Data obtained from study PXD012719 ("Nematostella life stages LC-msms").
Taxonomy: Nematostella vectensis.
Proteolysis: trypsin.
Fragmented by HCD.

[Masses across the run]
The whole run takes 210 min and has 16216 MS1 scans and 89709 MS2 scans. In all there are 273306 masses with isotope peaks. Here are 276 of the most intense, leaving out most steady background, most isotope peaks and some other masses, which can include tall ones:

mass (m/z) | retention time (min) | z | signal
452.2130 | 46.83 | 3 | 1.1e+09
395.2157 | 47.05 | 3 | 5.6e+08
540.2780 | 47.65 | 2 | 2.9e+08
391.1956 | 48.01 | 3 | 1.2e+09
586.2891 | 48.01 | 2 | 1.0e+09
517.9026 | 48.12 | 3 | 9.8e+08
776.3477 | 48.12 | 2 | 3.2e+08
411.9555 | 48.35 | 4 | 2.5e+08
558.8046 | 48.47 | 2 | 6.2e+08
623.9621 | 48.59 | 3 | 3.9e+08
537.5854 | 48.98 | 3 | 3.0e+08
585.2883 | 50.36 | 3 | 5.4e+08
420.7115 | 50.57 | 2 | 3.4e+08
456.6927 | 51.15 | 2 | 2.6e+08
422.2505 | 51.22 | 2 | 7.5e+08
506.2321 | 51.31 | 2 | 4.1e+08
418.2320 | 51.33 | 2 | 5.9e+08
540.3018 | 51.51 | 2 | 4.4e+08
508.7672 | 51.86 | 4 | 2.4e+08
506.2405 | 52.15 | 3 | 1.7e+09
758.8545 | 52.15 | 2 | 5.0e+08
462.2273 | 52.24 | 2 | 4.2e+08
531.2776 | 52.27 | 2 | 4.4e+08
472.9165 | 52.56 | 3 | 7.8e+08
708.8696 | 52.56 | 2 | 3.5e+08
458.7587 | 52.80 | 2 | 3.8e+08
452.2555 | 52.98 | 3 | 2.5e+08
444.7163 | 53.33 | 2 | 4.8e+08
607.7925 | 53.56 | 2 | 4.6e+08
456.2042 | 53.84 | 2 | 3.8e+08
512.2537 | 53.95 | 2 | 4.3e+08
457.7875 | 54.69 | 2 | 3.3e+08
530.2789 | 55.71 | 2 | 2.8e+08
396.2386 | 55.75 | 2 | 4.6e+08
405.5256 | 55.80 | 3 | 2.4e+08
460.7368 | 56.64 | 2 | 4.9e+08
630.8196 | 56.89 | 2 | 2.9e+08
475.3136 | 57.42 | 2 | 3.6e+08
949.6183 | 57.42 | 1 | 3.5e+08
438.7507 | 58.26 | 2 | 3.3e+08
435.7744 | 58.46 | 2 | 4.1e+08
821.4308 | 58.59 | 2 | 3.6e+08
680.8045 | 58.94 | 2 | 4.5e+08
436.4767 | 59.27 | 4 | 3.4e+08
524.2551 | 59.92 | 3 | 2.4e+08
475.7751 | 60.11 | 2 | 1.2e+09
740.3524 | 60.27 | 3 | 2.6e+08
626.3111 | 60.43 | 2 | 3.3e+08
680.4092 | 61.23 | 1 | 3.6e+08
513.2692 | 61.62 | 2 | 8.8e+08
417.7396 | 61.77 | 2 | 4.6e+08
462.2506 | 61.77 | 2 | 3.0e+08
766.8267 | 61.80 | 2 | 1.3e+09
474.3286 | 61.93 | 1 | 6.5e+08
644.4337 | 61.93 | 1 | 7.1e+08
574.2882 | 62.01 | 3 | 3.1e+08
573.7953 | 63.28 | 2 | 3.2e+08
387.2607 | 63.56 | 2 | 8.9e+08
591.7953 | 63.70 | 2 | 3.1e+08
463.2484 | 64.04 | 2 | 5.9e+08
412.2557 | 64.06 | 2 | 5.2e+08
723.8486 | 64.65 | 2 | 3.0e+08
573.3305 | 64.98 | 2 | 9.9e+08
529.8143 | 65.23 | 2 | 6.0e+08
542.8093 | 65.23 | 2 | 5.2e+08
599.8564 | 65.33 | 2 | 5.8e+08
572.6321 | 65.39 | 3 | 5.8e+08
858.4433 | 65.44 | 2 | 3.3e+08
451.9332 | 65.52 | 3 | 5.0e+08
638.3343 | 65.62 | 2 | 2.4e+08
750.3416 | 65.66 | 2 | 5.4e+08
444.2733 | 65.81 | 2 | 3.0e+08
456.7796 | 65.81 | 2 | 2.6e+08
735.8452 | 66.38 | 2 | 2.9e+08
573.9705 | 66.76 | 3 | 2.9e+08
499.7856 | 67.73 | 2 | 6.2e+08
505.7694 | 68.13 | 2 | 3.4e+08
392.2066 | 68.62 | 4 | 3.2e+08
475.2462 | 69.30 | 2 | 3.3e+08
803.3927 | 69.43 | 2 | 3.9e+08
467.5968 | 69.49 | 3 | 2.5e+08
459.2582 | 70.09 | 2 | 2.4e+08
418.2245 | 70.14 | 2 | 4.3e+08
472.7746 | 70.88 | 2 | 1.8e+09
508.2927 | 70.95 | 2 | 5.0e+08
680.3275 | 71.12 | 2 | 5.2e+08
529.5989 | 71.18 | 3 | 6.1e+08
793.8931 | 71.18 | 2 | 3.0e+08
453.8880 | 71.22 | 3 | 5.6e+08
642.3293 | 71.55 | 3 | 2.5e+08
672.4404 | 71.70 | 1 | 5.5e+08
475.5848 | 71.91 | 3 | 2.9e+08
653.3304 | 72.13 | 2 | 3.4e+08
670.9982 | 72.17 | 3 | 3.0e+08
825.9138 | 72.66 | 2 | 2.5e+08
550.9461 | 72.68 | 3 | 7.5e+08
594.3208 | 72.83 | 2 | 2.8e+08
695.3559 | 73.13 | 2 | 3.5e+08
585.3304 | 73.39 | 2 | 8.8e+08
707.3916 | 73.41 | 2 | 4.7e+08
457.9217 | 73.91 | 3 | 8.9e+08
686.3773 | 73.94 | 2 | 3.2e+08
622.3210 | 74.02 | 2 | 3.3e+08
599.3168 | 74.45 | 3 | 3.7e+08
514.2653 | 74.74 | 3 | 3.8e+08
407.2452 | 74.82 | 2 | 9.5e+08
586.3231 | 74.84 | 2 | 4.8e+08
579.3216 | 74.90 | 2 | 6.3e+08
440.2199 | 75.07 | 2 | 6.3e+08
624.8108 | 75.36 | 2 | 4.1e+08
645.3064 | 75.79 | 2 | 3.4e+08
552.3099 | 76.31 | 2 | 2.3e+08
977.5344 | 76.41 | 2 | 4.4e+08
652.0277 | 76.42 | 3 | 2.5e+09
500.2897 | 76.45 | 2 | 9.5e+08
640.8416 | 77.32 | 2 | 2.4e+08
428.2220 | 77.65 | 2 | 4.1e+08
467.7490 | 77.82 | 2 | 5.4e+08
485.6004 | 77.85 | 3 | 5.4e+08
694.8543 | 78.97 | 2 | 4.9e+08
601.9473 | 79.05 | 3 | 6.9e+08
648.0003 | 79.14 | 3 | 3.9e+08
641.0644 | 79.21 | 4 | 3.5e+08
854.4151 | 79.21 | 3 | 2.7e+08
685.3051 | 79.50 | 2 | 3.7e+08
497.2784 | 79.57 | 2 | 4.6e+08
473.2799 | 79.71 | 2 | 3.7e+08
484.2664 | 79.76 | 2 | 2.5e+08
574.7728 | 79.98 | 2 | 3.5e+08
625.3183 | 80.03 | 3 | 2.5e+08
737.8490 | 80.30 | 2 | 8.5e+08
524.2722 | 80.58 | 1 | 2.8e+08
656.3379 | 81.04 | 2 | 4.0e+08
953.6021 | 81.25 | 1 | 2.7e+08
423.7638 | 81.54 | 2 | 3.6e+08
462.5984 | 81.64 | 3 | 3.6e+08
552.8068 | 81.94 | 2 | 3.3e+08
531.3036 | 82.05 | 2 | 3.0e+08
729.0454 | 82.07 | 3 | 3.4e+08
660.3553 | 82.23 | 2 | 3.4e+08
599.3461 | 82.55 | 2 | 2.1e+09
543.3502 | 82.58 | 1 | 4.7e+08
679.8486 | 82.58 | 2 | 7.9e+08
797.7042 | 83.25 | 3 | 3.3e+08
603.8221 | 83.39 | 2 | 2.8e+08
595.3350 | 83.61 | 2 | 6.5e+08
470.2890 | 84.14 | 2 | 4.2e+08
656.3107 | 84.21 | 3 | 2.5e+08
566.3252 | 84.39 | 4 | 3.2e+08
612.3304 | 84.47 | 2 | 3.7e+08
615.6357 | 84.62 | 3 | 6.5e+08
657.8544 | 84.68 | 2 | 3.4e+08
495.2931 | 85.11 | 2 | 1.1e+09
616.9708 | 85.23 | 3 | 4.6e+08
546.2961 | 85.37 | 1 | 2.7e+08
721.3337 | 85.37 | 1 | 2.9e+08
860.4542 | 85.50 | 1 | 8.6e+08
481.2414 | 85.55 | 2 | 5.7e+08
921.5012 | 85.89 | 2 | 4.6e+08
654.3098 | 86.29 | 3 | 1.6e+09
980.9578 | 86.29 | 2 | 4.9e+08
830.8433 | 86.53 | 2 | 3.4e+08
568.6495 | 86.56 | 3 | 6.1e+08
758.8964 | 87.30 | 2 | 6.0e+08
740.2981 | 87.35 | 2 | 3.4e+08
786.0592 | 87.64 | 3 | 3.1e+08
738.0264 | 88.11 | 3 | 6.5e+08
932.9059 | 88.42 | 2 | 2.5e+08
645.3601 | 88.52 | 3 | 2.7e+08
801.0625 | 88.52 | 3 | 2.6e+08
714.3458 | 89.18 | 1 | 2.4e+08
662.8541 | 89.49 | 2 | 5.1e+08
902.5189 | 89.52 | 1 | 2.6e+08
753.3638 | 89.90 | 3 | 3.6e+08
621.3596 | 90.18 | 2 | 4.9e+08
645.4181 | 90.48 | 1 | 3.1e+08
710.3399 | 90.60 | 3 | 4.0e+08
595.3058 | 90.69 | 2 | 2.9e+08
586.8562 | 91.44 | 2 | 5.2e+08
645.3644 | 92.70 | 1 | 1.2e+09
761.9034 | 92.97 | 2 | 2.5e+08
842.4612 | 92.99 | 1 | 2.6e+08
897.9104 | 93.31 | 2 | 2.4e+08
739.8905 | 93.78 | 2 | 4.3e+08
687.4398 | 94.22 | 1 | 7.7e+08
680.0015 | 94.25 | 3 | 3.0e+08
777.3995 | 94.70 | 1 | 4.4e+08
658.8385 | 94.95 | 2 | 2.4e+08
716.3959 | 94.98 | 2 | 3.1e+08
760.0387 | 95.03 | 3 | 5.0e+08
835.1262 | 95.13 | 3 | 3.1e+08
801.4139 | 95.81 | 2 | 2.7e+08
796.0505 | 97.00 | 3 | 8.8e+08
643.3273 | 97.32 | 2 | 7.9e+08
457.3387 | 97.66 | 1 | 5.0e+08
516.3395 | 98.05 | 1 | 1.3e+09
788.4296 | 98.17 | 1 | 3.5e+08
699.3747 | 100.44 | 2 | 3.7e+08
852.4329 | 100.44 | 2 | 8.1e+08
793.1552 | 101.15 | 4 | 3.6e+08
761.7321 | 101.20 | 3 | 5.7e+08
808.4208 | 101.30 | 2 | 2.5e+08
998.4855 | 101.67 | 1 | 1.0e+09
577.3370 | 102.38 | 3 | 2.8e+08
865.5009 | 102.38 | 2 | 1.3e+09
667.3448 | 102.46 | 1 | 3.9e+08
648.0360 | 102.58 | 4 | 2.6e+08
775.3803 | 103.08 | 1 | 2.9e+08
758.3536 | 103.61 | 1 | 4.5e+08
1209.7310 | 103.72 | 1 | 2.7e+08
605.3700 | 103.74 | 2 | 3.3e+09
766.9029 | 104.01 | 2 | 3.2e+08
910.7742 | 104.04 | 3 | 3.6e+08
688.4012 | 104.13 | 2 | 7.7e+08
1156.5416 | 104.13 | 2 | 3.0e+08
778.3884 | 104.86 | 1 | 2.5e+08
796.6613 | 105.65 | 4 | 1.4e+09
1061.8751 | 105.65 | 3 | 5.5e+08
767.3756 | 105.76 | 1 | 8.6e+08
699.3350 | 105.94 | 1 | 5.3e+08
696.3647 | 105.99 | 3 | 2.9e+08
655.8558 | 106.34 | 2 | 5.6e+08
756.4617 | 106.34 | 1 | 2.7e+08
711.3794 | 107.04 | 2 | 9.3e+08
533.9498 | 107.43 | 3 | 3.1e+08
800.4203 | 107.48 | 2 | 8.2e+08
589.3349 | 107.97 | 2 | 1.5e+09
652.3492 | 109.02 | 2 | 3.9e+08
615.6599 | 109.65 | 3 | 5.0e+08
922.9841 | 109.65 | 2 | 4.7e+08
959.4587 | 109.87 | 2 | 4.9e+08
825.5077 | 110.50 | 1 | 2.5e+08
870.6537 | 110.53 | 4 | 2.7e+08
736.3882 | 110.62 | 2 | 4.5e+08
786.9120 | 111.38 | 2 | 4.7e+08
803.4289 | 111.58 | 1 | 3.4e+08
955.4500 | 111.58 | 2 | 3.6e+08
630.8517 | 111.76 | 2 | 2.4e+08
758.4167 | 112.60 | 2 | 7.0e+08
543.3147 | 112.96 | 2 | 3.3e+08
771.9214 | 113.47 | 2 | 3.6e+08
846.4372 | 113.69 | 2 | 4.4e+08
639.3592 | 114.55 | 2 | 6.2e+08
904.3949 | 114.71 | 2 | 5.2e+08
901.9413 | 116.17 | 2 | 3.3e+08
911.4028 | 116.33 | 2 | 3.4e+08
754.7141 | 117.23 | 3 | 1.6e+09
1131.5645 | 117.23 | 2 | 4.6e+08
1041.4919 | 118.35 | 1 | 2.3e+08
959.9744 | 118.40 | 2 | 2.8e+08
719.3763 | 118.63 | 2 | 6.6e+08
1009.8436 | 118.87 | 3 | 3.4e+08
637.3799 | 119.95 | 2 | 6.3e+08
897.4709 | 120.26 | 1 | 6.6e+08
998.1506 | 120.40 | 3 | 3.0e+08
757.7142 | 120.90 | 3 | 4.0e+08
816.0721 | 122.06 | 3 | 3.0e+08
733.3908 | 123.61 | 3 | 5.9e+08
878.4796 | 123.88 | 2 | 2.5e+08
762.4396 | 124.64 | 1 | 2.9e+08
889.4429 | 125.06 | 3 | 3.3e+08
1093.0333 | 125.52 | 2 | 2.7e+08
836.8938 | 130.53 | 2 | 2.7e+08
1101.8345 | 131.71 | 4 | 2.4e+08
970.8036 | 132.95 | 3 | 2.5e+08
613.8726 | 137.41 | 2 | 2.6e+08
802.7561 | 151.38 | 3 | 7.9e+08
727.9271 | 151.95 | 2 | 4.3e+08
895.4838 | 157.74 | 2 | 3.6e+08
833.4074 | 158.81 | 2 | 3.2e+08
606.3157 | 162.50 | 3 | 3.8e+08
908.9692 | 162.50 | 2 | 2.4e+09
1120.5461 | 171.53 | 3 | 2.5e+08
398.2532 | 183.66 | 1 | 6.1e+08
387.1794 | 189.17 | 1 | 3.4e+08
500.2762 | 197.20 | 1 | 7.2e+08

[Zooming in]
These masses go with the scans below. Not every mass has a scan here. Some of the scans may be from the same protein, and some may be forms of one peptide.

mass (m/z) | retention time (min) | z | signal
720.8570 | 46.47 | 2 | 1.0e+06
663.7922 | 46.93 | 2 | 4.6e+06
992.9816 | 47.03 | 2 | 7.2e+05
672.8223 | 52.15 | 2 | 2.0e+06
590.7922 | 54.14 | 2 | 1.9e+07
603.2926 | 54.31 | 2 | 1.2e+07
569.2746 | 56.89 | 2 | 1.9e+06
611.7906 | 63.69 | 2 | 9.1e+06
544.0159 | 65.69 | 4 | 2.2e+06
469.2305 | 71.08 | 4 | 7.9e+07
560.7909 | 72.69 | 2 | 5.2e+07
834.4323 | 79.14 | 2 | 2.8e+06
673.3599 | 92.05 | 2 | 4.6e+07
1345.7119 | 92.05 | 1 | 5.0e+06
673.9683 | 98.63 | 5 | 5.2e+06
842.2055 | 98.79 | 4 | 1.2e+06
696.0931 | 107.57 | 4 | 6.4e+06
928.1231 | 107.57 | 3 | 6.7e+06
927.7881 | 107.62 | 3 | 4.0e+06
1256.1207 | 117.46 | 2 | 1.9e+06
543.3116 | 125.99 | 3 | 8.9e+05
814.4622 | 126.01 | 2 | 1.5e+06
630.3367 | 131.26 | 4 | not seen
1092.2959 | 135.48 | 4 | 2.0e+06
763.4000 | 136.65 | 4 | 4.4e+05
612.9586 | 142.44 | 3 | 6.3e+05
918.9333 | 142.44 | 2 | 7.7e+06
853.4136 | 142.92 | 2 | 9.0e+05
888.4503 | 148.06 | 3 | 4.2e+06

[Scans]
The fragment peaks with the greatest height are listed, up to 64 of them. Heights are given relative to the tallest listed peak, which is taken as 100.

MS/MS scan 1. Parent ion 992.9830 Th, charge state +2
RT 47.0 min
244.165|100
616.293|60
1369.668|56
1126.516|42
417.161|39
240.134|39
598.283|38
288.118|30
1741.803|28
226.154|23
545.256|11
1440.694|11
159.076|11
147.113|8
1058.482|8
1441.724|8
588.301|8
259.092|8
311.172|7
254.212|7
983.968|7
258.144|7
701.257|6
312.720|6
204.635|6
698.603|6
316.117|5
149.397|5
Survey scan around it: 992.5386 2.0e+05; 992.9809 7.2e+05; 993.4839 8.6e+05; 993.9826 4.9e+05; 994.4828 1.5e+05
Likeliest peptide: TGEEKAPLTTNQNQNDPK - very likely
Protein: Uncharacterized protein (NEMVEDRAFT_v1g247335, A7STM9)
Labelled peaks: 244.165 (y2); 616.293 (b6); 1369.668 (y12); 417.161 (b4); 240.134 (int. EK-H2O); 598.283 (b6-H2O); 288.118 (b3); 1741.803 (b16); 226.154 (y2-H2O); 545.256 (b5); 1440.694 (y13); 159.076 (b2); 147.113 (y1); 1058.482 (y9); 588.301 (a6); 259.092 (int. EE); 983.968 (precursor-H2O++); 258.144 (int. EK)

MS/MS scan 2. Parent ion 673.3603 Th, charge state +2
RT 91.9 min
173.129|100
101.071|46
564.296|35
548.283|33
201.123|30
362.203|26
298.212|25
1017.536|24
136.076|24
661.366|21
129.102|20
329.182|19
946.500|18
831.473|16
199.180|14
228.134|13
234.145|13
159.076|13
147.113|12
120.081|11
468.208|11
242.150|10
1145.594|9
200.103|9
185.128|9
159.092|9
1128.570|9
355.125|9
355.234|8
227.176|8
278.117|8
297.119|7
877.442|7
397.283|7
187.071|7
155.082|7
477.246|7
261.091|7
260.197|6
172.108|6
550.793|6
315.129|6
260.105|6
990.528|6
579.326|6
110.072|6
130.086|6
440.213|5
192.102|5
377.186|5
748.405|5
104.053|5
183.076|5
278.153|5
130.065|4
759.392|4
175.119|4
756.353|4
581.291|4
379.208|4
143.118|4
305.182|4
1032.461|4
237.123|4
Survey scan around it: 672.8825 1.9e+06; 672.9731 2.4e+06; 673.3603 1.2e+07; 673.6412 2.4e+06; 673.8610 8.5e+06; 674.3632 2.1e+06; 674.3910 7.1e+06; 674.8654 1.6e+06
Likeliest peptide: SIQADGLLWGASK - near certain
Protein: Translation elongation factor EF1B beta/delta subunit guanine nucleotide exchange domain-containing protein (NEMVEDRAFT_v1g155941, A8DVB0)
Labelled peaks: 173.129 (a2); 101.071 (imm. Q); 564.296 (y11-H2O++); 548.283 (y5); 201.123 (b2); 362.203 (y4); 1017.536 (y10); 661.366 (y6); 129.102 (y1-H2O); 329.182 (b3); 946.500 (y9); 831.473 (y8); 199.180 (int. LL-CO); 234.145 (y2); 159.076 (int. AS); 147.113 (y1); 242.150 (int. IQ); 1145.594 (y11); 200.103 (int. QA); 159.092 (imm. W); 1128.570 (y11-NH3); 227.176 (int. LL); 187.071 (int. AD); 172.108 (int. QA-CO); 315.129 (int. QAD); 130.086 (y1-NH3); 305.182 (y3)

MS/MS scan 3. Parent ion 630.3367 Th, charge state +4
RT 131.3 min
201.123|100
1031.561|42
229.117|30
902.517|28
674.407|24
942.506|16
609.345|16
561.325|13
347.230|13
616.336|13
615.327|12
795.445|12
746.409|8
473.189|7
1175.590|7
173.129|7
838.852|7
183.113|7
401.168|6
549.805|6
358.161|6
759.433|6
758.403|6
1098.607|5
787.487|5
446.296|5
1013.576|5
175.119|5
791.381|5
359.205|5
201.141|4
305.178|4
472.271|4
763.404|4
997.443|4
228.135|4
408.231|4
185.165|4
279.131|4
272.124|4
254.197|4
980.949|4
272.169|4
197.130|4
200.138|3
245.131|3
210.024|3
Likeliest peptide: VTAIKDLDFGDIMGVFSVHLSPR via the M+1 peak - very likely
Protein: Uncharacterized protein (NEMVEDRAFT_v1g238560, A7RIL3)
Labelled peaks: 201.123 (b2); 229.117 (int. DL); 942.506 (y8); 609.345 (y5); 615.327 (y11++); 795.445 (y7); 1175.590 (b11); 173.129 (a2); 183.113 (b2-H2O); 549.805 (y10++); 1098.607 (y10); 175.119 (y1); 359.205 (y3); 305.178 (y5++); 228.135 (y4-NH3++); 272.169 (y2); 245.131 (int. IM)

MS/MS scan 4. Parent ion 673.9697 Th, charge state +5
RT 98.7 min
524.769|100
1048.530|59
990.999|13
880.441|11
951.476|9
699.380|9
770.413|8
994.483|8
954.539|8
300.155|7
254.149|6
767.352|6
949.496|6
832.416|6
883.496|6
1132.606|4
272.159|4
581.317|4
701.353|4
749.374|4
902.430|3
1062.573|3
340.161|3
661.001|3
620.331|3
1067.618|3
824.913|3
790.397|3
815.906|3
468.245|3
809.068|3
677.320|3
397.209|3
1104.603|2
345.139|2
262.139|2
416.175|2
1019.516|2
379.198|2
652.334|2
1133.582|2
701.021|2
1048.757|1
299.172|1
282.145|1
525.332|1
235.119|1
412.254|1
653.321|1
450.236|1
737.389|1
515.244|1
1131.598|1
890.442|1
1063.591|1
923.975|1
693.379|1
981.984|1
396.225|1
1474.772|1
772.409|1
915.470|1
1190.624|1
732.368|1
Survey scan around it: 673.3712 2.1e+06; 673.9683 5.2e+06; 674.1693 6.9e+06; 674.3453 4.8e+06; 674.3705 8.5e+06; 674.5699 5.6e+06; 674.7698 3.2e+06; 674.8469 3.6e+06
Likeliest peptide: VVASIDDEGKPIHALDVSPGGQLLALAGTGTHVK - toss-up
Protein: Uncharacterized protein (NEMVEDRAFT_v1g238560, A7RIL3), if the peptide is right
Labelled peaks: 699.380 (y7); 770.413 (y8); 954.539 (y10); 883.496 (y9); 1062.573 (y22-H2O++); 1067.618 (y11); 923.975 (b18++); 915.470 (b18-NH3++)

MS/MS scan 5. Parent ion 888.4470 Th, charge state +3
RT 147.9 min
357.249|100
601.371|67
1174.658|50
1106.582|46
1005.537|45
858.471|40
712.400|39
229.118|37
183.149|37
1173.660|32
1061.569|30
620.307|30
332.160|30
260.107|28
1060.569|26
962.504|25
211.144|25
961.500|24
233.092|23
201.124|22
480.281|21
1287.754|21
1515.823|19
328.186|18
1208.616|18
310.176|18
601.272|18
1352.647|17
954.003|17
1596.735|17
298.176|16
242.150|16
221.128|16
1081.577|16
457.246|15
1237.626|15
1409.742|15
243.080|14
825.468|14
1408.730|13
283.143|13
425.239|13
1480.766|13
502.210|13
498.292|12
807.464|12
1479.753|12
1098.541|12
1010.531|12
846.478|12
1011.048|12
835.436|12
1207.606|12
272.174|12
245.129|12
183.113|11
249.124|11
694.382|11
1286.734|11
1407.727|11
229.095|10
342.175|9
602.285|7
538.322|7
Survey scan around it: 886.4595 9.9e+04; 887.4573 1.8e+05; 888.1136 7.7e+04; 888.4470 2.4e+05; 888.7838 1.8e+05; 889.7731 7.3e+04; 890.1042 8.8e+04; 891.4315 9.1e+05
Likeliest peptide: LDVPLSSILQDEDMTFEQPFPLK via the M+1 peak - very likely or LDVPLSSILQ(deam)DEDMTFEQPFPLK - long shot
The extra dalton could be deamidation or an isotope peak.
Protein: Uncharacterized protein (NEMVEDRAFT_v1g247335, A7STM9)
Labelled peaks (best match): 357.249 (y3); 601.371 (y5); 1106.582 (y9); 1005.537 (y8); 858.471 (y7); 229.118 (b2); 183.149 (int. PL-CO); 211.144 (int. PL); 201.124 (a2); 328.186 (b3); 1208.616 (y21-H2O++); 310.176 (b3-H2O); 1352.647 (y11); 1596.735 (y13); 298.176 (int. PLS); 242.150 (int. LQ); 221.128 (int. TF-CO); 1237.626 (y10); 825.468 (b8); 425.239 (b4); 498.292 (int. PLSSI); 807.464 (b8-H2O); 245.129 (int. PF); 249.124 (int. TF); 694.382 (b7-H2O); 538.322 (b5)

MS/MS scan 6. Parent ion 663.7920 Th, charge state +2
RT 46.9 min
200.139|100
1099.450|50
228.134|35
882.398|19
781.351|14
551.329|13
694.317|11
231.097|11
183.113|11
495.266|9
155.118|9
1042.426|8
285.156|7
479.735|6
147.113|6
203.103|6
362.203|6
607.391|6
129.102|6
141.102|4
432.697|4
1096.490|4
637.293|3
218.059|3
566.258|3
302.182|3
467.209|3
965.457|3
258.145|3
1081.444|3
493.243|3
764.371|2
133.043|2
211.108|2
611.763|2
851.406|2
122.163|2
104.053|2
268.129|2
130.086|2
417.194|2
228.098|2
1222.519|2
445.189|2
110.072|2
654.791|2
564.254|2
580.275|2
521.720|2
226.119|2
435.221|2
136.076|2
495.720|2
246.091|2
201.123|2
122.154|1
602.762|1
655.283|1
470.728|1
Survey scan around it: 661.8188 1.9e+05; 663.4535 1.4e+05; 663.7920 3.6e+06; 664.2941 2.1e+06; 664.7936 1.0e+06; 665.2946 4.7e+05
Likeliest peptide: TEMNSVTESNSK - very likely
Protein: protein-serine/threonine phosphatase (NEMVEDRAFT_v1g137089, A7SXS4)
Labelled peaks: 231.097 (b2); 147.113 (y1); 203.103 (a2); 129.102 (y1-H2O); 1096.490 (y10); 965.457 (y9); 764.371 (y7); 851.406 (y8); 104.053 (imm. M); 130.086 (y1-NH3); 654.791 (precursor-H2O++); 564.254 (y5); 435.221 (y4); 655.283 (precursor-NH3++)

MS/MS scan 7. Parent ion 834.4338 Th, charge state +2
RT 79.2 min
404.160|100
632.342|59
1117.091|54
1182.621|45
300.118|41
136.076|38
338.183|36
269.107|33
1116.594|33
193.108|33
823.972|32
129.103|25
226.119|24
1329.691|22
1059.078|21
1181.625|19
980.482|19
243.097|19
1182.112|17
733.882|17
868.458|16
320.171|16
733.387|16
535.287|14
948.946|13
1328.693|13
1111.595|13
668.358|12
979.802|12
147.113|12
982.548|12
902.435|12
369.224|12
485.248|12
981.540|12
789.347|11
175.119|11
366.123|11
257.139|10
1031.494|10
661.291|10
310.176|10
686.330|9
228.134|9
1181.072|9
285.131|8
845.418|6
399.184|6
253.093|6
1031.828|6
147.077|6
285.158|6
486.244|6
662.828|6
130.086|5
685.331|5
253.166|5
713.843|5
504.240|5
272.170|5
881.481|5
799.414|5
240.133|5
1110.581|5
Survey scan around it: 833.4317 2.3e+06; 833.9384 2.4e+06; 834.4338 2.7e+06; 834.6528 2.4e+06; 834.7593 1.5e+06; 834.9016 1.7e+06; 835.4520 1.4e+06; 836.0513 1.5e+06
Likeliest peptide: SIHFAEISLGNQPPR via the M+2 peak - very likely
Protein: Uncharacterized protein (NEMVEDRAFT_v1g247335, A7STM9)
Labelled peaks: 1182.621 (y11 isotope); 338.183 (b3); 1329.691 (y12 isotope); 1181.625 (y11); 733.882 (y13++ isotope); 868.458 (y8); 320.171 (b3-H2O); 733.387 (y13++); 1328.693 (y12); 668.358 (y6); 982.548 (y9 isotope); 369.224 (y3); 485.248 (b4); 981.540 (y9); 175.119 (y1); 686.330 (b6 isotope); 685.331 (b6); 272.170 (y2); 1110.581 (y10)

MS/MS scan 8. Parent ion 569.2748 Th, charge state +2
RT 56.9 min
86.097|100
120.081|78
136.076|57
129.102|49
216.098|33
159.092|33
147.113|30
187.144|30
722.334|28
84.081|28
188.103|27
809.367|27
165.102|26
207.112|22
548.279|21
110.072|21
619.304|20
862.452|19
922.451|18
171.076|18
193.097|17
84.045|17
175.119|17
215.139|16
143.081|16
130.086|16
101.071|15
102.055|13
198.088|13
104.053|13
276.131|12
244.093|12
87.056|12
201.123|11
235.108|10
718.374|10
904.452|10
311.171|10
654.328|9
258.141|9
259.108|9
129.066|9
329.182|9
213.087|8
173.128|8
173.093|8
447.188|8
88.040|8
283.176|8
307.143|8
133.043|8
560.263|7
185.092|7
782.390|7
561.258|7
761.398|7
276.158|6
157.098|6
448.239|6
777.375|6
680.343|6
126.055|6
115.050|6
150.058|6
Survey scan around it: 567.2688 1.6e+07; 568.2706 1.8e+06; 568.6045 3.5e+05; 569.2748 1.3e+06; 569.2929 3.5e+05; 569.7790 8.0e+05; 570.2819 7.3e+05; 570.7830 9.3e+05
Likeliest peptide: NTLSPSFDEK - near certain
Protein: Uncharacterized protein (NEMVEDRAFT_v1g247335, A7STM9)
Labelled peaks: 86.097 (imm. L/I); 120.081 (imm. F); 129.102 (y1-H2O); 216.098 (b2); 147.113 (y1); 722.334 (y6); 84.081 (imm. K-NH3); 188.103 (a2); 809.367 (y7); 922.451 (y8); 84.045 (imm. E-H2O); 130.086 (y1-NH3); 102.055 (imm. E); 198.088 (b2-H2O); 87.056 (a1); 311.171 (b3-H2O); 258.141 (y2-H2O); 329.182 (b3); 447.188 (int. PSFD); 88.040 (imm. D); 560.263 (precursor-H2O++); 276.158 (y2)

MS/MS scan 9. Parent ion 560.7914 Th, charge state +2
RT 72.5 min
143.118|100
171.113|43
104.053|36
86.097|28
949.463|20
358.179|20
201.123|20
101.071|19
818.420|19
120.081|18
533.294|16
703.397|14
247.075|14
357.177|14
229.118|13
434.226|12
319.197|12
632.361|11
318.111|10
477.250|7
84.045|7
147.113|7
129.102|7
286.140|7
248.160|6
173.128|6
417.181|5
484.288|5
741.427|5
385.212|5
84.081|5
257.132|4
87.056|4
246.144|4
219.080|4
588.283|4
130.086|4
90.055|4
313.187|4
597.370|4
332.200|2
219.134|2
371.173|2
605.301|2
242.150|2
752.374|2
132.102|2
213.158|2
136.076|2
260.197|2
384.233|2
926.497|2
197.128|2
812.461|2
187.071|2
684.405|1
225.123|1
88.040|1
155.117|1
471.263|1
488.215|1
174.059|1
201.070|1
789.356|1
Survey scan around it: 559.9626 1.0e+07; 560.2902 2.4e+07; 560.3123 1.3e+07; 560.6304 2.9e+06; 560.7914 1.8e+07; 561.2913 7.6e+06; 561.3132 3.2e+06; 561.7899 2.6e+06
Likeliest peptide: unidentified

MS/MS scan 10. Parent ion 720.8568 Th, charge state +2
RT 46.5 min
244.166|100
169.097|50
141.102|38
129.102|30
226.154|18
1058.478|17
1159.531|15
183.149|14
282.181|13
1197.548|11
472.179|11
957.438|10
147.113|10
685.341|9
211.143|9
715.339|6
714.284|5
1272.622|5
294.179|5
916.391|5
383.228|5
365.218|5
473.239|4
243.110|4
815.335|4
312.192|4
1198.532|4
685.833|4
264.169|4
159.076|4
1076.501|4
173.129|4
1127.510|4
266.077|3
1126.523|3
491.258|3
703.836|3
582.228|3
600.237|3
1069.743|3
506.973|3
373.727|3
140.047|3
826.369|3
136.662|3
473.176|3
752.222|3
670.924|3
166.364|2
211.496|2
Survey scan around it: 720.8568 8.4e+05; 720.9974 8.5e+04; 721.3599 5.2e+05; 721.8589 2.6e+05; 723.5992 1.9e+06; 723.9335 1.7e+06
Relative to scan 1, this peptide measures about 544.25 Da lighter. Shared peaks include scan 1's y1, y2 and y9. Shifted by that mass: that scan's b16 to 1197.548 (b11 here).
Likeliest peptide: APLTTNQNQNDPK - near certain
Protein: Uncharacterized protein (NEMVEDRAFT_v1g247335, A7STM9)
Labelled peaks: 244.166 (y2); 169.097 (b2); 141.102 (a2); 129.102 (y1-H2O); 226.154 (y2-H2O); 1058.478 (y9); 1159.531 (y10); 183.149 (int. PL-CO); 282.181 (b3); 1197.548 (b11); 472.179 (int. NQND); 957.438 (y8); 147.113 (y1); 685.341 (y12++); 211.143 (int. PL); 715.339 (y6); 1272.622 (y11); 294.179 (int. PLT-H2O); 383.228 (b4); 365.218 (b4-H2O); 473.239 (y4); 243.110 (int. NQ); 312.192 (int. PLT); 264.169 (b3-H2O); 826.369 (y7-NH3)

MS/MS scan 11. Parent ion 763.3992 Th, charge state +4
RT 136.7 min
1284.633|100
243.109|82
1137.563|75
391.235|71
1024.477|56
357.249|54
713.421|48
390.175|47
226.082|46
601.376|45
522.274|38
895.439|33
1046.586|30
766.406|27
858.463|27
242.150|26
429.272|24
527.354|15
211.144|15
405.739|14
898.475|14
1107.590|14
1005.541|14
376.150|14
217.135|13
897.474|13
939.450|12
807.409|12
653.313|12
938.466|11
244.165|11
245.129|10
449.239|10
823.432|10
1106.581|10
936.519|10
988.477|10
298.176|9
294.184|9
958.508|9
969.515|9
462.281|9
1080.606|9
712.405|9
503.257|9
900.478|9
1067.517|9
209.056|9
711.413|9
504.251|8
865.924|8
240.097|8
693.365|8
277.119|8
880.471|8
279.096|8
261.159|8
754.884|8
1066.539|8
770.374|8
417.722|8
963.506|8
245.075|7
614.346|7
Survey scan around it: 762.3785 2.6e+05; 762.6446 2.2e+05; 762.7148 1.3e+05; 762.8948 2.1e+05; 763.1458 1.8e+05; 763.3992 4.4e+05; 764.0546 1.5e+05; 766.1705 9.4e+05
Likeliest peptide: SIGKLDVPLSSILQDEDMTFEQPFPLK via the M+3 peak - very likely
Protein: Uncharacterized protein (NEMVEDRAFT_v1g247335, A7STM9)
Labelled peaks: 357.249 (y3); 713.421 (b7); 601.376 (y5); 858.463 (y7); 405.739 (b8++); 1107.590 (y9 isotope); 1005.541 (y8); 897.474 (b17-NH3++); 1106.581 (y9); 462.281 (b9++); 1080.606 (b11-NH3); 712.405 (y6-NH3); 614.346 (b6)

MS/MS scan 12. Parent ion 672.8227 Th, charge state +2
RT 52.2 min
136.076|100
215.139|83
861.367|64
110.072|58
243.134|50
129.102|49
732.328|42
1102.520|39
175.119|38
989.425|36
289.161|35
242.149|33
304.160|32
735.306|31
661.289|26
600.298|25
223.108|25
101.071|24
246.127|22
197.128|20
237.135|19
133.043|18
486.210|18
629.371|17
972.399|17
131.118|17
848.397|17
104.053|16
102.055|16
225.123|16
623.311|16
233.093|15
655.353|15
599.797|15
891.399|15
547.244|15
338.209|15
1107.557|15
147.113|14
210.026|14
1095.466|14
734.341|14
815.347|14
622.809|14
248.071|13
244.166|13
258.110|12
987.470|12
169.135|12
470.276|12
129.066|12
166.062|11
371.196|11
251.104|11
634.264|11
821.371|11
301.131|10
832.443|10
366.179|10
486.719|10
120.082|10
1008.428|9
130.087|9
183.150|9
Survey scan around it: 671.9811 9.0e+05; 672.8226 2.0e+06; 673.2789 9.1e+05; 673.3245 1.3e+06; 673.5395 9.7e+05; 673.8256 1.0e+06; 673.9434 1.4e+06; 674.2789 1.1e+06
Likeliest peptide: EILQEANQDER - near certain
Protein: Uncharacterized protein (NEMVEDRAFT_v1g238216, A7RH34)
Labelled peaks: 215.139 (a2); 861.367 (y7); 243.134 (b2); 732.328 (y6); 1102.520 (y9); 175.119 (y1); 989.425 (y8); 304.160 (y2); 661.289 (y5); 101.071 (imm. Q); 486.210 (y8-H2O++); 972.399 (y8-NH3); 102.055 (a1); 225.123 (b2-H2O); 599.797 (y10-NH3++); 547.244 (y4); 338.209 (b3-H2O)

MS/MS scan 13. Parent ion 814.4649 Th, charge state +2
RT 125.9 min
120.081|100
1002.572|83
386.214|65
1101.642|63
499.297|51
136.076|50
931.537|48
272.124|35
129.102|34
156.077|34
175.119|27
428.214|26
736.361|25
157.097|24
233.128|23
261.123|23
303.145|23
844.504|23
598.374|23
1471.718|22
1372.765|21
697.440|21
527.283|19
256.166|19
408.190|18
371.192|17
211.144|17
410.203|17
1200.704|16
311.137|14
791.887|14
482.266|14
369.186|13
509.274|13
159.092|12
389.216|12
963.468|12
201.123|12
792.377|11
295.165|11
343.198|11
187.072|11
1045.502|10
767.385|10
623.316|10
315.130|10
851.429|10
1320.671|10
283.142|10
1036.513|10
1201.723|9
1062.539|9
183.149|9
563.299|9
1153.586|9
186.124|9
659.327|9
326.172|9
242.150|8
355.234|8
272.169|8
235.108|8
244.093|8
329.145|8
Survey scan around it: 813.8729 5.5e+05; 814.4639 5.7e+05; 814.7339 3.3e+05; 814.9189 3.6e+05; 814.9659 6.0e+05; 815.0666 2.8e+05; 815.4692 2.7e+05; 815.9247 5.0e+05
Likeliest peptide: GVVGDVVASFVVLPNR - near certain
Protein: Uncharacterized protein (NEMVEDRAFT_v1g247335, A7STM9)
Labelled peaks: 120.081 (imm. F); 1002.572 (y9); 386.214 (y3); 1101.642 (y10); 499.297 (y4); 931.537 (y8); 272.124 (int. VGD); 129.102 (a2); 175.119 (y1); 428.214 (b5); 157.097 (b2); 844.504 (y7); 1372.765 (y13); 697.440 (y6); 527.283 (b6); 256.166 (b3); 371.192 (int. VVGD); 211.144 (int. LP); 410.203 (b5-H2O); 1200.704 (y11); 369.186 (y3-NH3); 509.274 (b6-H2O); 183.149 (int. LP-CO); 235.108 (int. SF)

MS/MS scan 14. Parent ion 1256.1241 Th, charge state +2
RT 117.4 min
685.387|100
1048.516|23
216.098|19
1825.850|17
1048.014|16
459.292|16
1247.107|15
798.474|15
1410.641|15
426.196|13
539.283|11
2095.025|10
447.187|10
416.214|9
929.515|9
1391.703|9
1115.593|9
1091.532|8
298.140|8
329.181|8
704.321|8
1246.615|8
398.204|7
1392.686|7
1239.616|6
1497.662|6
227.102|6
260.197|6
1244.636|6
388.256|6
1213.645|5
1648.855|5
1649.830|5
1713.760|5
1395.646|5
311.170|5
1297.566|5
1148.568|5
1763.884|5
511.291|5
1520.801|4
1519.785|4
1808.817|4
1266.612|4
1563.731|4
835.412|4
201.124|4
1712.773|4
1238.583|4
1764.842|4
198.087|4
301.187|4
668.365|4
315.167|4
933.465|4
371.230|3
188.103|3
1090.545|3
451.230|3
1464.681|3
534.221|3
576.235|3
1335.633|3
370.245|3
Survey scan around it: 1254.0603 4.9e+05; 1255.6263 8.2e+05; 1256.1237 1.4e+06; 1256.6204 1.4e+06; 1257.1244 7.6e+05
Likeliest peptide: NTLSPSFDEKFEWMIPEAQLK via the M+1 peak - near certain
Protein: Uncharacterized protein (NEMVEDRAFT_v1g247335, A7STM9)
Labelled peaks: 685.387 (y6); 1048.516 (y17++ isotope); 216.098 (b2); 1825.850 (b15); 1048.014 (y17++); 459.292 (y4); 1247.107 (precursor-NH3++); 798.474 (y7); 426.196 (int. PEAQ); 539.283 (int. PEAQL); 2095.025 (y17); 447.187 (int. PSFD); 416.214 (b4); 929.515 (y8); 1391.703 (y11); 1115.593 (y9); 1091.532 (y18++); 298.140 (int. PEA); 329.181 (b3); 704.321 (int. PSFDEK); 1246.615 (precursor-H2O++); 398.204 (b4-H2O); 227.102 (int. PE); 260.197 (y2); 1244.636 (y10); 388.256 (y3); 1648.855 (y13); 1395.646 (b12); 311.170 (b3-H2O); 1763.884 (y14); 1808.817 (b15-NH3); 1266.612 (b11); 201.124 (int. LS); 1712.773 (b14); 198.087 (b2-H2O); 301.187 (a3); 668.365 (y6-NH3); 371.230 (y3-NH3); 188.103 (a2); 576.235 (int. PSFDE); 370.245 (y3-H2O)

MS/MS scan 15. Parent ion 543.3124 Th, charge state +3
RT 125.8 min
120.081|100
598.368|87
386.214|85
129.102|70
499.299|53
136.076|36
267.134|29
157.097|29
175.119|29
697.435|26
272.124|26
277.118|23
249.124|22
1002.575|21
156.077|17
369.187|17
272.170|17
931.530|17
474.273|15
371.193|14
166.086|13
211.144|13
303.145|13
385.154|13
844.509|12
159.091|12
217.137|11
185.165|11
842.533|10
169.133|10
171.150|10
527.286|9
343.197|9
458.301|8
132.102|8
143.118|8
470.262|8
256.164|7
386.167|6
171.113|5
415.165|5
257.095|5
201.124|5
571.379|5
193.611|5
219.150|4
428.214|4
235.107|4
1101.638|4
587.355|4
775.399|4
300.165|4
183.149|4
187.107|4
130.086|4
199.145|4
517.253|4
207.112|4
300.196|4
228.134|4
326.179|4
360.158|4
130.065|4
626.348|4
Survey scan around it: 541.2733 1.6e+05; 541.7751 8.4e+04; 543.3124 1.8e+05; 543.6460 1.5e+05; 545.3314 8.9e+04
The same neutral mass as scan 13, at another charge and at about the same time. The peaks in common include scan 13's y1, y3, y4, y6, y7, y8, y9 and y10.
Likeliest peptide: GVVGDVVASFVVLPNR - near certain
Protein: Uncharacterized protein (NEMVEDRAFT_v1g247335, A7STM9)
Labelled peaks: 120.081 (imm. F); 598.368 (y5); 386.214 (y3); 129.102 (a2); 499.299 (y4); 157.097 (b2); 175.119 (y1); 697.435 (y6); 272.124 (int. VGD); 1002.575 (y9); 369.187 (y3-NH3); 931.530 (y8); 371.193 (int. VVGD); 211.144 (int. LP); 844.509 (y7); 171.150 (int. VV-CO); 527.286 (b6); 143.118 (int. VA-CO); 256.164 (b3); 171.113 (int. VA); 193.611 (y3++); 428.214 (b5); 235.107 (int. SF); 1101.638 (y10); 183.149 (int. LP-CO); 199.145 (int. VV); 207.112 (int. SF-CO); 626.348 (b7)

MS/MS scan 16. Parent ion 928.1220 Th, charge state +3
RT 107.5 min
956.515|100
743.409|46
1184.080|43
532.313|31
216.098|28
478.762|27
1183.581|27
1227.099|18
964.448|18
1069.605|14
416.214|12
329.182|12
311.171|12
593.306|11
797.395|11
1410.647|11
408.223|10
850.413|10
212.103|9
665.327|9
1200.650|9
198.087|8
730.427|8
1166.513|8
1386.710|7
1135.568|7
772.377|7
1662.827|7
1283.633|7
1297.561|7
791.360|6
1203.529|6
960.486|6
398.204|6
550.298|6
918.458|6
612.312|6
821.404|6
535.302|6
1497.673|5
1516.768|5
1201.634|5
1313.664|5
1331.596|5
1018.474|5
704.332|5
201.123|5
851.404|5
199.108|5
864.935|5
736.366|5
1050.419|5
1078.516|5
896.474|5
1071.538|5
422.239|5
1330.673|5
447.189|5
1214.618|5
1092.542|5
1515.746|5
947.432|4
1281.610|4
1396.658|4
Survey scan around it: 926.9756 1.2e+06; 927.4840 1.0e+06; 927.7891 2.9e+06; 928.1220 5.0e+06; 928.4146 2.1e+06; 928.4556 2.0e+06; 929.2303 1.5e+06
Likeliest peptide: NTLSPSFDEKFEWMIPEAQLKDR via the M+1 peak - near certain
Protein: Uncharacterized protein (NEMVEDRAFT_v1g247335, A7STM9)
Labelled peaks: 956.515 (y8); 1184.080 (y19++ isotope); 216.098 (b2); 478.762 (y8++); 1183.581 (y19++); 1227.099 (y20++); 1069.605 (y9); 416.214 (b4); 329.182 (b3); 311.171 (b3-H2O); 1200.650 (y10); 198.087 (b2-H2O); 730.427 (y6); 1386.710 (y11); 1662.827 (y13); 1283.633 (y21++); 791.360 (b13++); 960.486 (y15++); 398.204 (b4-H2O); 535.302 (y9++); 201.123 (int. LS); 447.189 (int. PSFD); 1515.746 (y12)

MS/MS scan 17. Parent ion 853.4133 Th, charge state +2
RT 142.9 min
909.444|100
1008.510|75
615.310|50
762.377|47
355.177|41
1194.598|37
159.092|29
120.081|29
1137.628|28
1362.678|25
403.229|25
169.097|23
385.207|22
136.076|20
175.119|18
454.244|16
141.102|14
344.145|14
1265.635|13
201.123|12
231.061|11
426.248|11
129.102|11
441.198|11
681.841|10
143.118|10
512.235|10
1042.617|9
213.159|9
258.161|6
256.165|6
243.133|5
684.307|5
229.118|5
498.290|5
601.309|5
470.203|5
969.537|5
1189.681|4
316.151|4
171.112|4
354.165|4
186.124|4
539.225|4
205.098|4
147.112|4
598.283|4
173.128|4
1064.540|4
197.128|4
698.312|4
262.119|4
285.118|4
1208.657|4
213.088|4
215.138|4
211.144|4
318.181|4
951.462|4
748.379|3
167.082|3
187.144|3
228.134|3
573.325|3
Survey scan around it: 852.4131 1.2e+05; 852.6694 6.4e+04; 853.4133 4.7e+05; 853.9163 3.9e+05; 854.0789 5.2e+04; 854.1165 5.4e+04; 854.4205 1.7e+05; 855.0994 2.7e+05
Likeliest peptide: DDLPAWVFFPDVER - near certain
Protein: Uncharacterized protein (NEMVEDRAFT_v1g247335, A7STM9)
Labelled peaks: 909.444 (y7); 1008.510 (y8); 615.310 (y5); 762.377 (y6); 355.177 (int. PAW); 1194.598 (y9); 159.092 (imm. W); 120.081 (imm. F); 1362.678 (y11); 403.229 (y3); 169.097 (int. PA); 175.119 (y1); 454.244 (int. PAWV); 141.102 (int. PA-CO); 344.145 (b3); 1265.635 (y10); 201.123 (int. DL-CO); 231.061 (b2); 441.198 (b4); 681.841 (y11++); 512.235 (b5); 229.118 (int. DL); 601.309 (int. PAWVF); 316.151 (a3); 598.283 (y5-NH3); 698.312 (b6); 213.088 (int. PD); 211.144 (int. LP); 748.379 (int. PAWVFF)

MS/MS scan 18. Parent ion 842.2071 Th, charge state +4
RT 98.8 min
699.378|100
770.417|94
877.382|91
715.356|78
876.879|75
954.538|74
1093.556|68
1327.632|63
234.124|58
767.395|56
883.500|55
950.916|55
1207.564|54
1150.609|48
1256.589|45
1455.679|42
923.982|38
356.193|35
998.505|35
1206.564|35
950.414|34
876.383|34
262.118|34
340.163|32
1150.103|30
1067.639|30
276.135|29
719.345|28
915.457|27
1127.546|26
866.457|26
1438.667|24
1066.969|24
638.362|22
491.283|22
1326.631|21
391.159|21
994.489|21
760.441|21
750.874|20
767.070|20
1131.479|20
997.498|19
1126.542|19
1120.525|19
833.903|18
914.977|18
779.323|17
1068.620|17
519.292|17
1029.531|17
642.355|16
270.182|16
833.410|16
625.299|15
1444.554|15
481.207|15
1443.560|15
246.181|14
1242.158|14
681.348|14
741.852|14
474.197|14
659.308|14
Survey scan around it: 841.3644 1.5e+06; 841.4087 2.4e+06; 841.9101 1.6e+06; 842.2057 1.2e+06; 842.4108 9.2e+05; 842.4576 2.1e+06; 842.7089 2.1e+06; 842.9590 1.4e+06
Likeliest peptide: VVASIDDEGKPIHALDVSPGGQLLALAGTGTHVK - very likely
Protein: Uncharacterized protein (NEMVEDRAFT_v1g238560, A7RIL3)
Labelled peaks: 699.378 (y7); 770.417 (y8); 954.538 (y10); 1093.556 (b22++); 883.500 (y9); 1150.609 (b23++ isotope); 923.982 (b18++); 356.193 (int. GGQL); 340.163 (int. PGGQ); 1150.103 (b23++); 760.441 (y16++); 767.070 (b23+++); 914.977 (b18-H2O++); 1029.531 (b21++); 642.355 (y6); 270.182 (b3); 246.181 (y2); 1242.158 (b25++)

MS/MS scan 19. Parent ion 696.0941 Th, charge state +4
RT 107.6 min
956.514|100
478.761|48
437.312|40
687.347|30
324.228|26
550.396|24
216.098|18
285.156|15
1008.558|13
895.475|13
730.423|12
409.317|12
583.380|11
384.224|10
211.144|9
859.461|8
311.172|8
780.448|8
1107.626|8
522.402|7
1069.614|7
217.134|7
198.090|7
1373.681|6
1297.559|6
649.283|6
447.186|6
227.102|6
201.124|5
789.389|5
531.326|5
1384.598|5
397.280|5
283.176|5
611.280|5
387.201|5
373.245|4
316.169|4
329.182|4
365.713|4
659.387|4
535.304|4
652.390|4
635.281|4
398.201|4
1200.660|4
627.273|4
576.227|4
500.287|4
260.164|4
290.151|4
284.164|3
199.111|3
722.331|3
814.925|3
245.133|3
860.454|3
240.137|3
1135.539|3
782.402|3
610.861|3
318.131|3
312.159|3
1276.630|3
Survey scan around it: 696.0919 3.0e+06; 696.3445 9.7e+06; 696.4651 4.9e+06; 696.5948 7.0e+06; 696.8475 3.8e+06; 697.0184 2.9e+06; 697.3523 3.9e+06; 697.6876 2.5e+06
Likeliest peptide: NTLSPSFDEKFEWMIPEAQLKDR - near certain
Protein: Uncharacterized protein (NEMVEDRAFT_v1g247335, A7STM9)
Labelled peaks: 956.514 (y8); 478.761 (y8++); 216.098 (b2); 730.423 (y6); 211.144 (int. IP); 859.461 (y7); 311.172 (b3-H2O); 1069.614 (y9); 198.090 (b2-H2O); 447.186 (int. PSFD); 227.102 (int. PE); 201.124 (int. LS); 789.389 (y19+++); 531.326 (y4); 329.182 (b3); 365.713 (y6++); 659.387 (y5); 535.304 (y9++); 398.201 (b4-H2O); 576.227 (int. PSFDE); 290.151 (y2); 245.133 (int. MI); 312.159 (b3-NH3)

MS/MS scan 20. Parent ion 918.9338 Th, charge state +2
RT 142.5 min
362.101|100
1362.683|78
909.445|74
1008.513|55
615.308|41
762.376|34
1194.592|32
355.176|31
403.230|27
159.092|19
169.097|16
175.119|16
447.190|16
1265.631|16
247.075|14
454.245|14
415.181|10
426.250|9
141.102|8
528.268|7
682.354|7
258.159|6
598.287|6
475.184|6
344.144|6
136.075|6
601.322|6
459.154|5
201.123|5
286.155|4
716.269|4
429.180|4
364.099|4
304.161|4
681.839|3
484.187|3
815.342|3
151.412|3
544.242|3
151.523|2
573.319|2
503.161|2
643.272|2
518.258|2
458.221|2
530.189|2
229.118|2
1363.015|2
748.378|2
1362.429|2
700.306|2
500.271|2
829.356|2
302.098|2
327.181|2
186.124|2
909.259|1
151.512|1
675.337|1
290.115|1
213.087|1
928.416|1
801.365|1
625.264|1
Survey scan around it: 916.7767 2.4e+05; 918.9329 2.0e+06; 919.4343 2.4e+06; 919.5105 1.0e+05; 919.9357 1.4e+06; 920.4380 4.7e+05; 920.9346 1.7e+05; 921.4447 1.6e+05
Compared with scan 17, this peptide measures about 131.04 Da heavier. The peaks in common include that scan's y5, y6, y7, y8, y9, y10, y11 and y11++. Shifted by that mass: scan 17's b2 to 362.101 (b3 here), b3 to 475.184 (b4 here), b5 to 643.272 (b6 here), b6 to 829.356 (b7 here).
Likeliest peptide: MDDLPAWVFFPDVER - near certain
Protein: Uncharacterized protein (NEMVEDRAFT_v1g247335, A7STM9)
Labelled peaks: 362.101 (b3); 1362.683 (y11); 909.445 (y7); 1008.513 (y8); 615.308 (y5); 762.376 (y6); 1194.592 (y9); 355.176 (int. PAW); 403.230 (y3); 159.092 (imm. W); 169.097 (int. PA); 175.119 (y1); 447.190 (a4); 1265.631 (y10); 247.075 (b2); 454.245 (int. PAWV); 141.102 (int. PA-CO); 598.287 (y5-NH3); 475.184 (b4); 344.144 (int. DDL); 201.123 (int. DL-CO); 286.155 (y2-H2O); 304.161 (y2); 681.839 (y11++); 643.272 (b6); 518.258 (y4); 229.118 (int. DL); 748.378 (int. PAWVFF); 829.356 (b7); 213.087 (int. PD); 928.416 (b8); 625.264 (b6-H2O)

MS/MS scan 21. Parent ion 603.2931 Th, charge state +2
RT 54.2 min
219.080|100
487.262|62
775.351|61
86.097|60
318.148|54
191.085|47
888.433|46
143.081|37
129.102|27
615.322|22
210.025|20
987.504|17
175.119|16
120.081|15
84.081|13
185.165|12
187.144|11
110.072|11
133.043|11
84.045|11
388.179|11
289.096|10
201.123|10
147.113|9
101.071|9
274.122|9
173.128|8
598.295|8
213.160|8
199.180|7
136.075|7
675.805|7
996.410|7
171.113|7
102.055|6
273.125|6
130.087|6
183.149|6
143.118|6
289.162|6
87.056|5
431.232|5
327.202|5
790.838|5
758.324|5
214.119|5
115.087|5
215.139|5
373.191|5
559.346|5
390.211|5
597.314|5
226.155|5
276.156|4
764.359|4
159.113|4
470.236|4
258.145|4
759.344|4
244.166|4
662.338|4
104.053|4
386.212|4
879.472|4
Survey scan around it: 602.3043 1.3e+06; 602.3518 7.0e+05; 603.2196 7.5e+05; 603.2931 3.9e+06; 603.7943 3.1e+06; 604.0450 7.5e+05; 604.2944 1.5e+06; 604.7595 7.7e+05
Likeliest peptide: SMVLC(cam)QPTGGR - near certain
Protein: 40S ribosomal protein S27 (NEMVEDRAFT_v1g234893, A7S494)
Labelled peaks: 219.080 (b2); 487.262 (y5); 775.351 (y7); 86.097 (imm. L/I); 318.148 (b3); 191.085 (a2); 888.433 (y8); 615.322 (y6); 987.504 (y9); 175.119 (y1); 185.165 (int. VL-CO); 133.043 (imm. C(cam)); 84.045 (imm. Q-NH3); 388.179 (y7++); 289.096 (int. C(cam)Q); 101.071 (imm. Q); 274.122 (int. LC(cam)); 598.295 (y6-NH3); 213.160 (int. VL); 289.162 (y3); 431.232 (b4); 758.324 (y7-NH3); 373.191 (int. VLC(cam)); 390.211 (y4); 597.314 (y6-H2O); 470.236 (y5-NH3); 104.053 (imm. M)

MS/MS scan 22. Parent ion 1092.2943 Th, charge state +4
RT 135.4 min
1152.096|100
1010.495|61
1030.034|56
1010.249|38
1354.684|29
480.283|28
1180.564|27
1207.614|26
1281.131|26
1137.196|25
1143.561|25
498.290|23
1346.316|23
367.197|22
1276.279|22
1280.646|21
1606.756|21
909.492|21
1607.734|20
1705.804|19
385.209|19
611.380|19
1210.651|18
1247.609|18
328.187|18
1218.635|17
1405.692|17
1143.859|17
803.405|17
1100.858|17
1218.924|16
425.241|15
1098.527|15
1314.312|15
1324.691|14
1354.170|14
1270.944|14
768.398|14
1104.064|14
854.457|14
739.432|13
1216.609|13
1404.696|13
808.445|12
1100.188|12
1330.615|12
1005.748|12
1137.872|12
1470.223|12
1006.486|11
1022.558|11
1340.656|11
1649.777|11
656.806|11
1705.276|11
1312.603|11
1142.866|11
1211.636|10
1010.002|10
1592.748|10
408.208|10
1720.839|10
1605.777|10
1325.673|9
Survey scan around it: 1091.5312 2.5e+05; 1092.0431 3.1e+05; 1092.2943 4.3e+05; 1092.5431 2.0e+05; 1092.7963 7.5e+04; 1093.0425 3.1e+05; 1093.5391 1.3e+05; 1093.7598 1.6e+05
Likeliest peptide: LDVPLSSILQDEDMTFEQPFPLKDSGHNSTLTC(cam)QFILK via the M+2 peak - near certain
Protein: Uncharacterized protein (NEMVEDRAFT_v1g247335, A7STM9)
Labelled peaks: 1152.096 (y20++); 1010.495 (y35++++ 2nd isotope); 1030.034 (y18++); 1010.249 (y35++++ isotope); 1180.564 (y30+++); 1207.614 (y21-NH3++); 1143.561 (y20-NH3++); 498.290 (int. PLSSI); 1346.316 (y35+++); 1276.279 (y33+++); 1280.646 (y22++); 909.492 (y7); 385.209 (int. PLSS); 1210.651 (y10); 328.187 (b3); 803.405 (y14++); 425.241 (b4); 1324.691 (y11); 1354.170 (y23++); 768.398 (y20+++); 1404.696 (y24++); 808.445 (y6); 1100.188 (y28+++); 1470.223 (y25++); 1022.558 (y8); 1649.777 (y28++); 1705.276 (y29-NH3++); 1142.866 (y29+++); 1010.002 (y35++++); 1720.839 (y15); 1605.777 (y14)

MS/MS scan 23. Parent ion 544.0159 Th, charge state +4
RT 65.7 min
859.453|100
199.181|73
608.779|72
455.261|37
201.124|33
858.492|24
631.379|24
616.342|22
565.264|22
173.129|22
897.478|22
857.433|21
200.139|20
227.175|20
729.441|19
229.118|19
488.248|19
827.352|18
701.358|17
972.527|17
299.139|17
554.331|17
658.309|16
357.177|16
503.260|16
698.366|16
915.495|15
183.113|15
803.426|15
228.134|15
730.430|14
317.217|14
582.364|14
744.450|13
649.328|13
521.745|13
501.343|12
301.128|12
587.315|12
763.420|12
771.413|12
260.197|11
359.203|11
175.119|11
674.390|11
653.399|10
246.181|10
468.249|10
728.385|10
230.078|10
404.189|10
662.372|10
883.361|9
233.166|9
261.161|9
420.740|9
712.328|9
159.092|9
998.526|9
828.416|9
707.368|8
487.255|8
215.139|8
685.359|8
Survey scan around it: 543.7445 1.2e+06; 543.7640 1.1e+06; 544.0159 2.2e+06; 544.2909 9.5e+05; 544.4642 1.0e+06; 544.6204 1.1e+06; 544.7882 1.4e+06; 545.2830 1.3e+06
Likeliest peptide: IKDLEEEVSSSKDC(cam)EYIK via the M+1 peak - very likely
Protein: Uncharacterized protein (NEMVEDRAFT_v1g238216, A7RH34)
Labelled peaks: 608.779 (y10++); 565.264 (y9++); 857.433 (b7); 827.352 (y6); 658.309 (y11++); 521.745 (y8++); 260.197 (y2); 728.385 (b6); 712.328 (y5)

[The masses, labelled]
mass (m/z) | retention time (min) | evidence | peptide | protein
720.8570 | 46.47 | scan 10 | APLTTNQNQNDPK | Uncharacterized protein (A7STM9)
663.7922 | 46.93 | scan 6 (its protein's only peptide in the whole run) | TEMNSVTESNSK | protein-serine/threonine phosphatase (A7SXS4) (rests on one peptide)
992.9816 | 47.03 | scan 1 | TGEEKAPLTTNQNQNDPK | Uncharacterized protein (A7STM9)
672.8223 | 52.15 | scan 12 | EILQEANQDER | Uncharacterized protein (A7RH34)
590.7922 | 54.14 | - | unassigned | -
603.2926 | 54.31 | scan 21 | SMVLC(cam)QPTGGR | 40S ribosomal protein S27 (A7S494)
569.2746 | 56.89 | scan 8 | NTLSPSFDEK | Uncharacterized protein (A7STM9)
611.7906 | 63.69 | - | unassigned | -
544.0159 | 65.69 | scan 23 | IKDLEEEVSSSKDC(cam)EYIK via the M+1 peak | Uncharacterized protein (A7RH34)
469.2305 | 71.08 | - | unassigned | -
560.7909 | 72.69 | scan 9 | unassigned | -
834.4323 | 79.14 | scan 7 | SIHFAEISLGNQPPR via the M+2 peak | Uncharacterized protein (A7STM9)
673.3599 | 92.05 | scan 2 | SIQADGLLWGASK | Translation elongation factor EF1B beta/delta subunit guanine nucleotide exchange domain-containing protein (A8DVB0)
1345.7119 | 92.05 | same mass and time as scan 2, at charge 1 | SIQADGLLWGASK | Translation elongation factor EF1B beta/delta subunit guanine nucleotide exchange domain-containing protein (A8DVB0)
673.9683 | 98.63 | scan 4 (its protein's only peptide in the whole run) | VVASIDDEGKPIHALDVSPGGQLLALAGTGTHVK (uncertain) | Uncharacterized protein (A7RIL3), if the peptide is right (rests on one peptide)
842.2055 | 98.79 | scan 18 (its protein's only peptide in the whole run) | VVASIDDEGKPIHALDVSPGGQLLALAGTGTHVK | Uncharacterized protein (A7RIL3) (rests on one peptide)
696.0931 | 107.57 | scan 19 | NTLSPSFDEKFEWMIPEAQLKDR | Uncharacterized protein (A7STM9)
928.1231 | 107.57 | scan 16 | NTLSPSFDEKFEWMIPEAQLKDR via the M+1 peak | Uncharacterized protein (A7STM9)
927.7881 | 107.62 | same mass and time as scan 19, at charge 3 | NTLSPSFDEKFEWMIPEAQLKDR | Uncharacterized protein (A7STM9)
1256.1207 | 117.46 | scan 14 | NTLSPSFDEKFEWMIPEAQLK via the M+1 peak | Uncharacterized protein (A7STM9)
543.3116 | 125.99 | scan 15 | GVVGDVVASFVVLPNR | Uncharacterized protein (A7STM9)
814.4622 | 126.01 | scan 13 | GVVGDVVASFVVLPNR | Uncharacterized protein (A7STM9)
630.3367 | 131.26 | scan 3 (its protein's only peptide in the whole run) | VTAIKDLDFGDIMGVFSVHLSPR via the M+1 peak | Uncharacterized protein (A7RIL3) (rests on one peptide)
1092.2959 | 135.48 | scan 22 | LDVPLSSILQDEDMTFEQPFPLKDSGHNSTLTC(cam)QFILK via the M+2 peak | Uncharacterized protein (A7STM9)
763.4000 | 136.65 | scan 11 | SIGKLDVPLSSILQDEDMTFEQPFPLK via the M+3 peak | Uncharacterized protein (A7STM9)
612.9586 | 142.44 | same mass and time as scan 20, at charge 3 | MDDLPAWVFFPDVER | Uncharacterized protein (A7STM9)
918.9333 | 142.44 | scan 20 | MDDLPAWVFFPDVER | Uncharacterized protein (A7STM9)
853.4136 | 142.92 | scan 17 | DDLPAWVFFPDVER | Uncharacterized protein (A7STM9)
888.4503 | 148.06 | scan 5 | LDVPLSSILQDEDMTFEQPFPLK via the M+1 peak | Uncharacterized protein (A7STM9)

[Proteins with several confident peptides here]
- Scans 1, 5, 7, 8, 10, 11, 13, 14, 15, 16, 17, 19, 20 and 22: 12 peptides of Uncharacterized protein (NEMVEDRAFT_v1g247335, A7STM9). These scans cover residues 12-29, 113-127, 168-182, 281-296, 537-578 and 691-713 of its 762 residues.
- Scans 3 and 18: 2 peptides of Uncharacterized protein (NEMVEDRAFT_v1g238560, A7RIL3). These scans cover residues 19-41 and 301-334 of its 339 residues. Scan 4 may belong here too.
- Scans 12 and 23: 2 peptides of Uncharacterized protein (NEMVEDRAFT_v1g238216, A7RH34). These scans cover residues 268-278 and 304-321 of its 584 residues.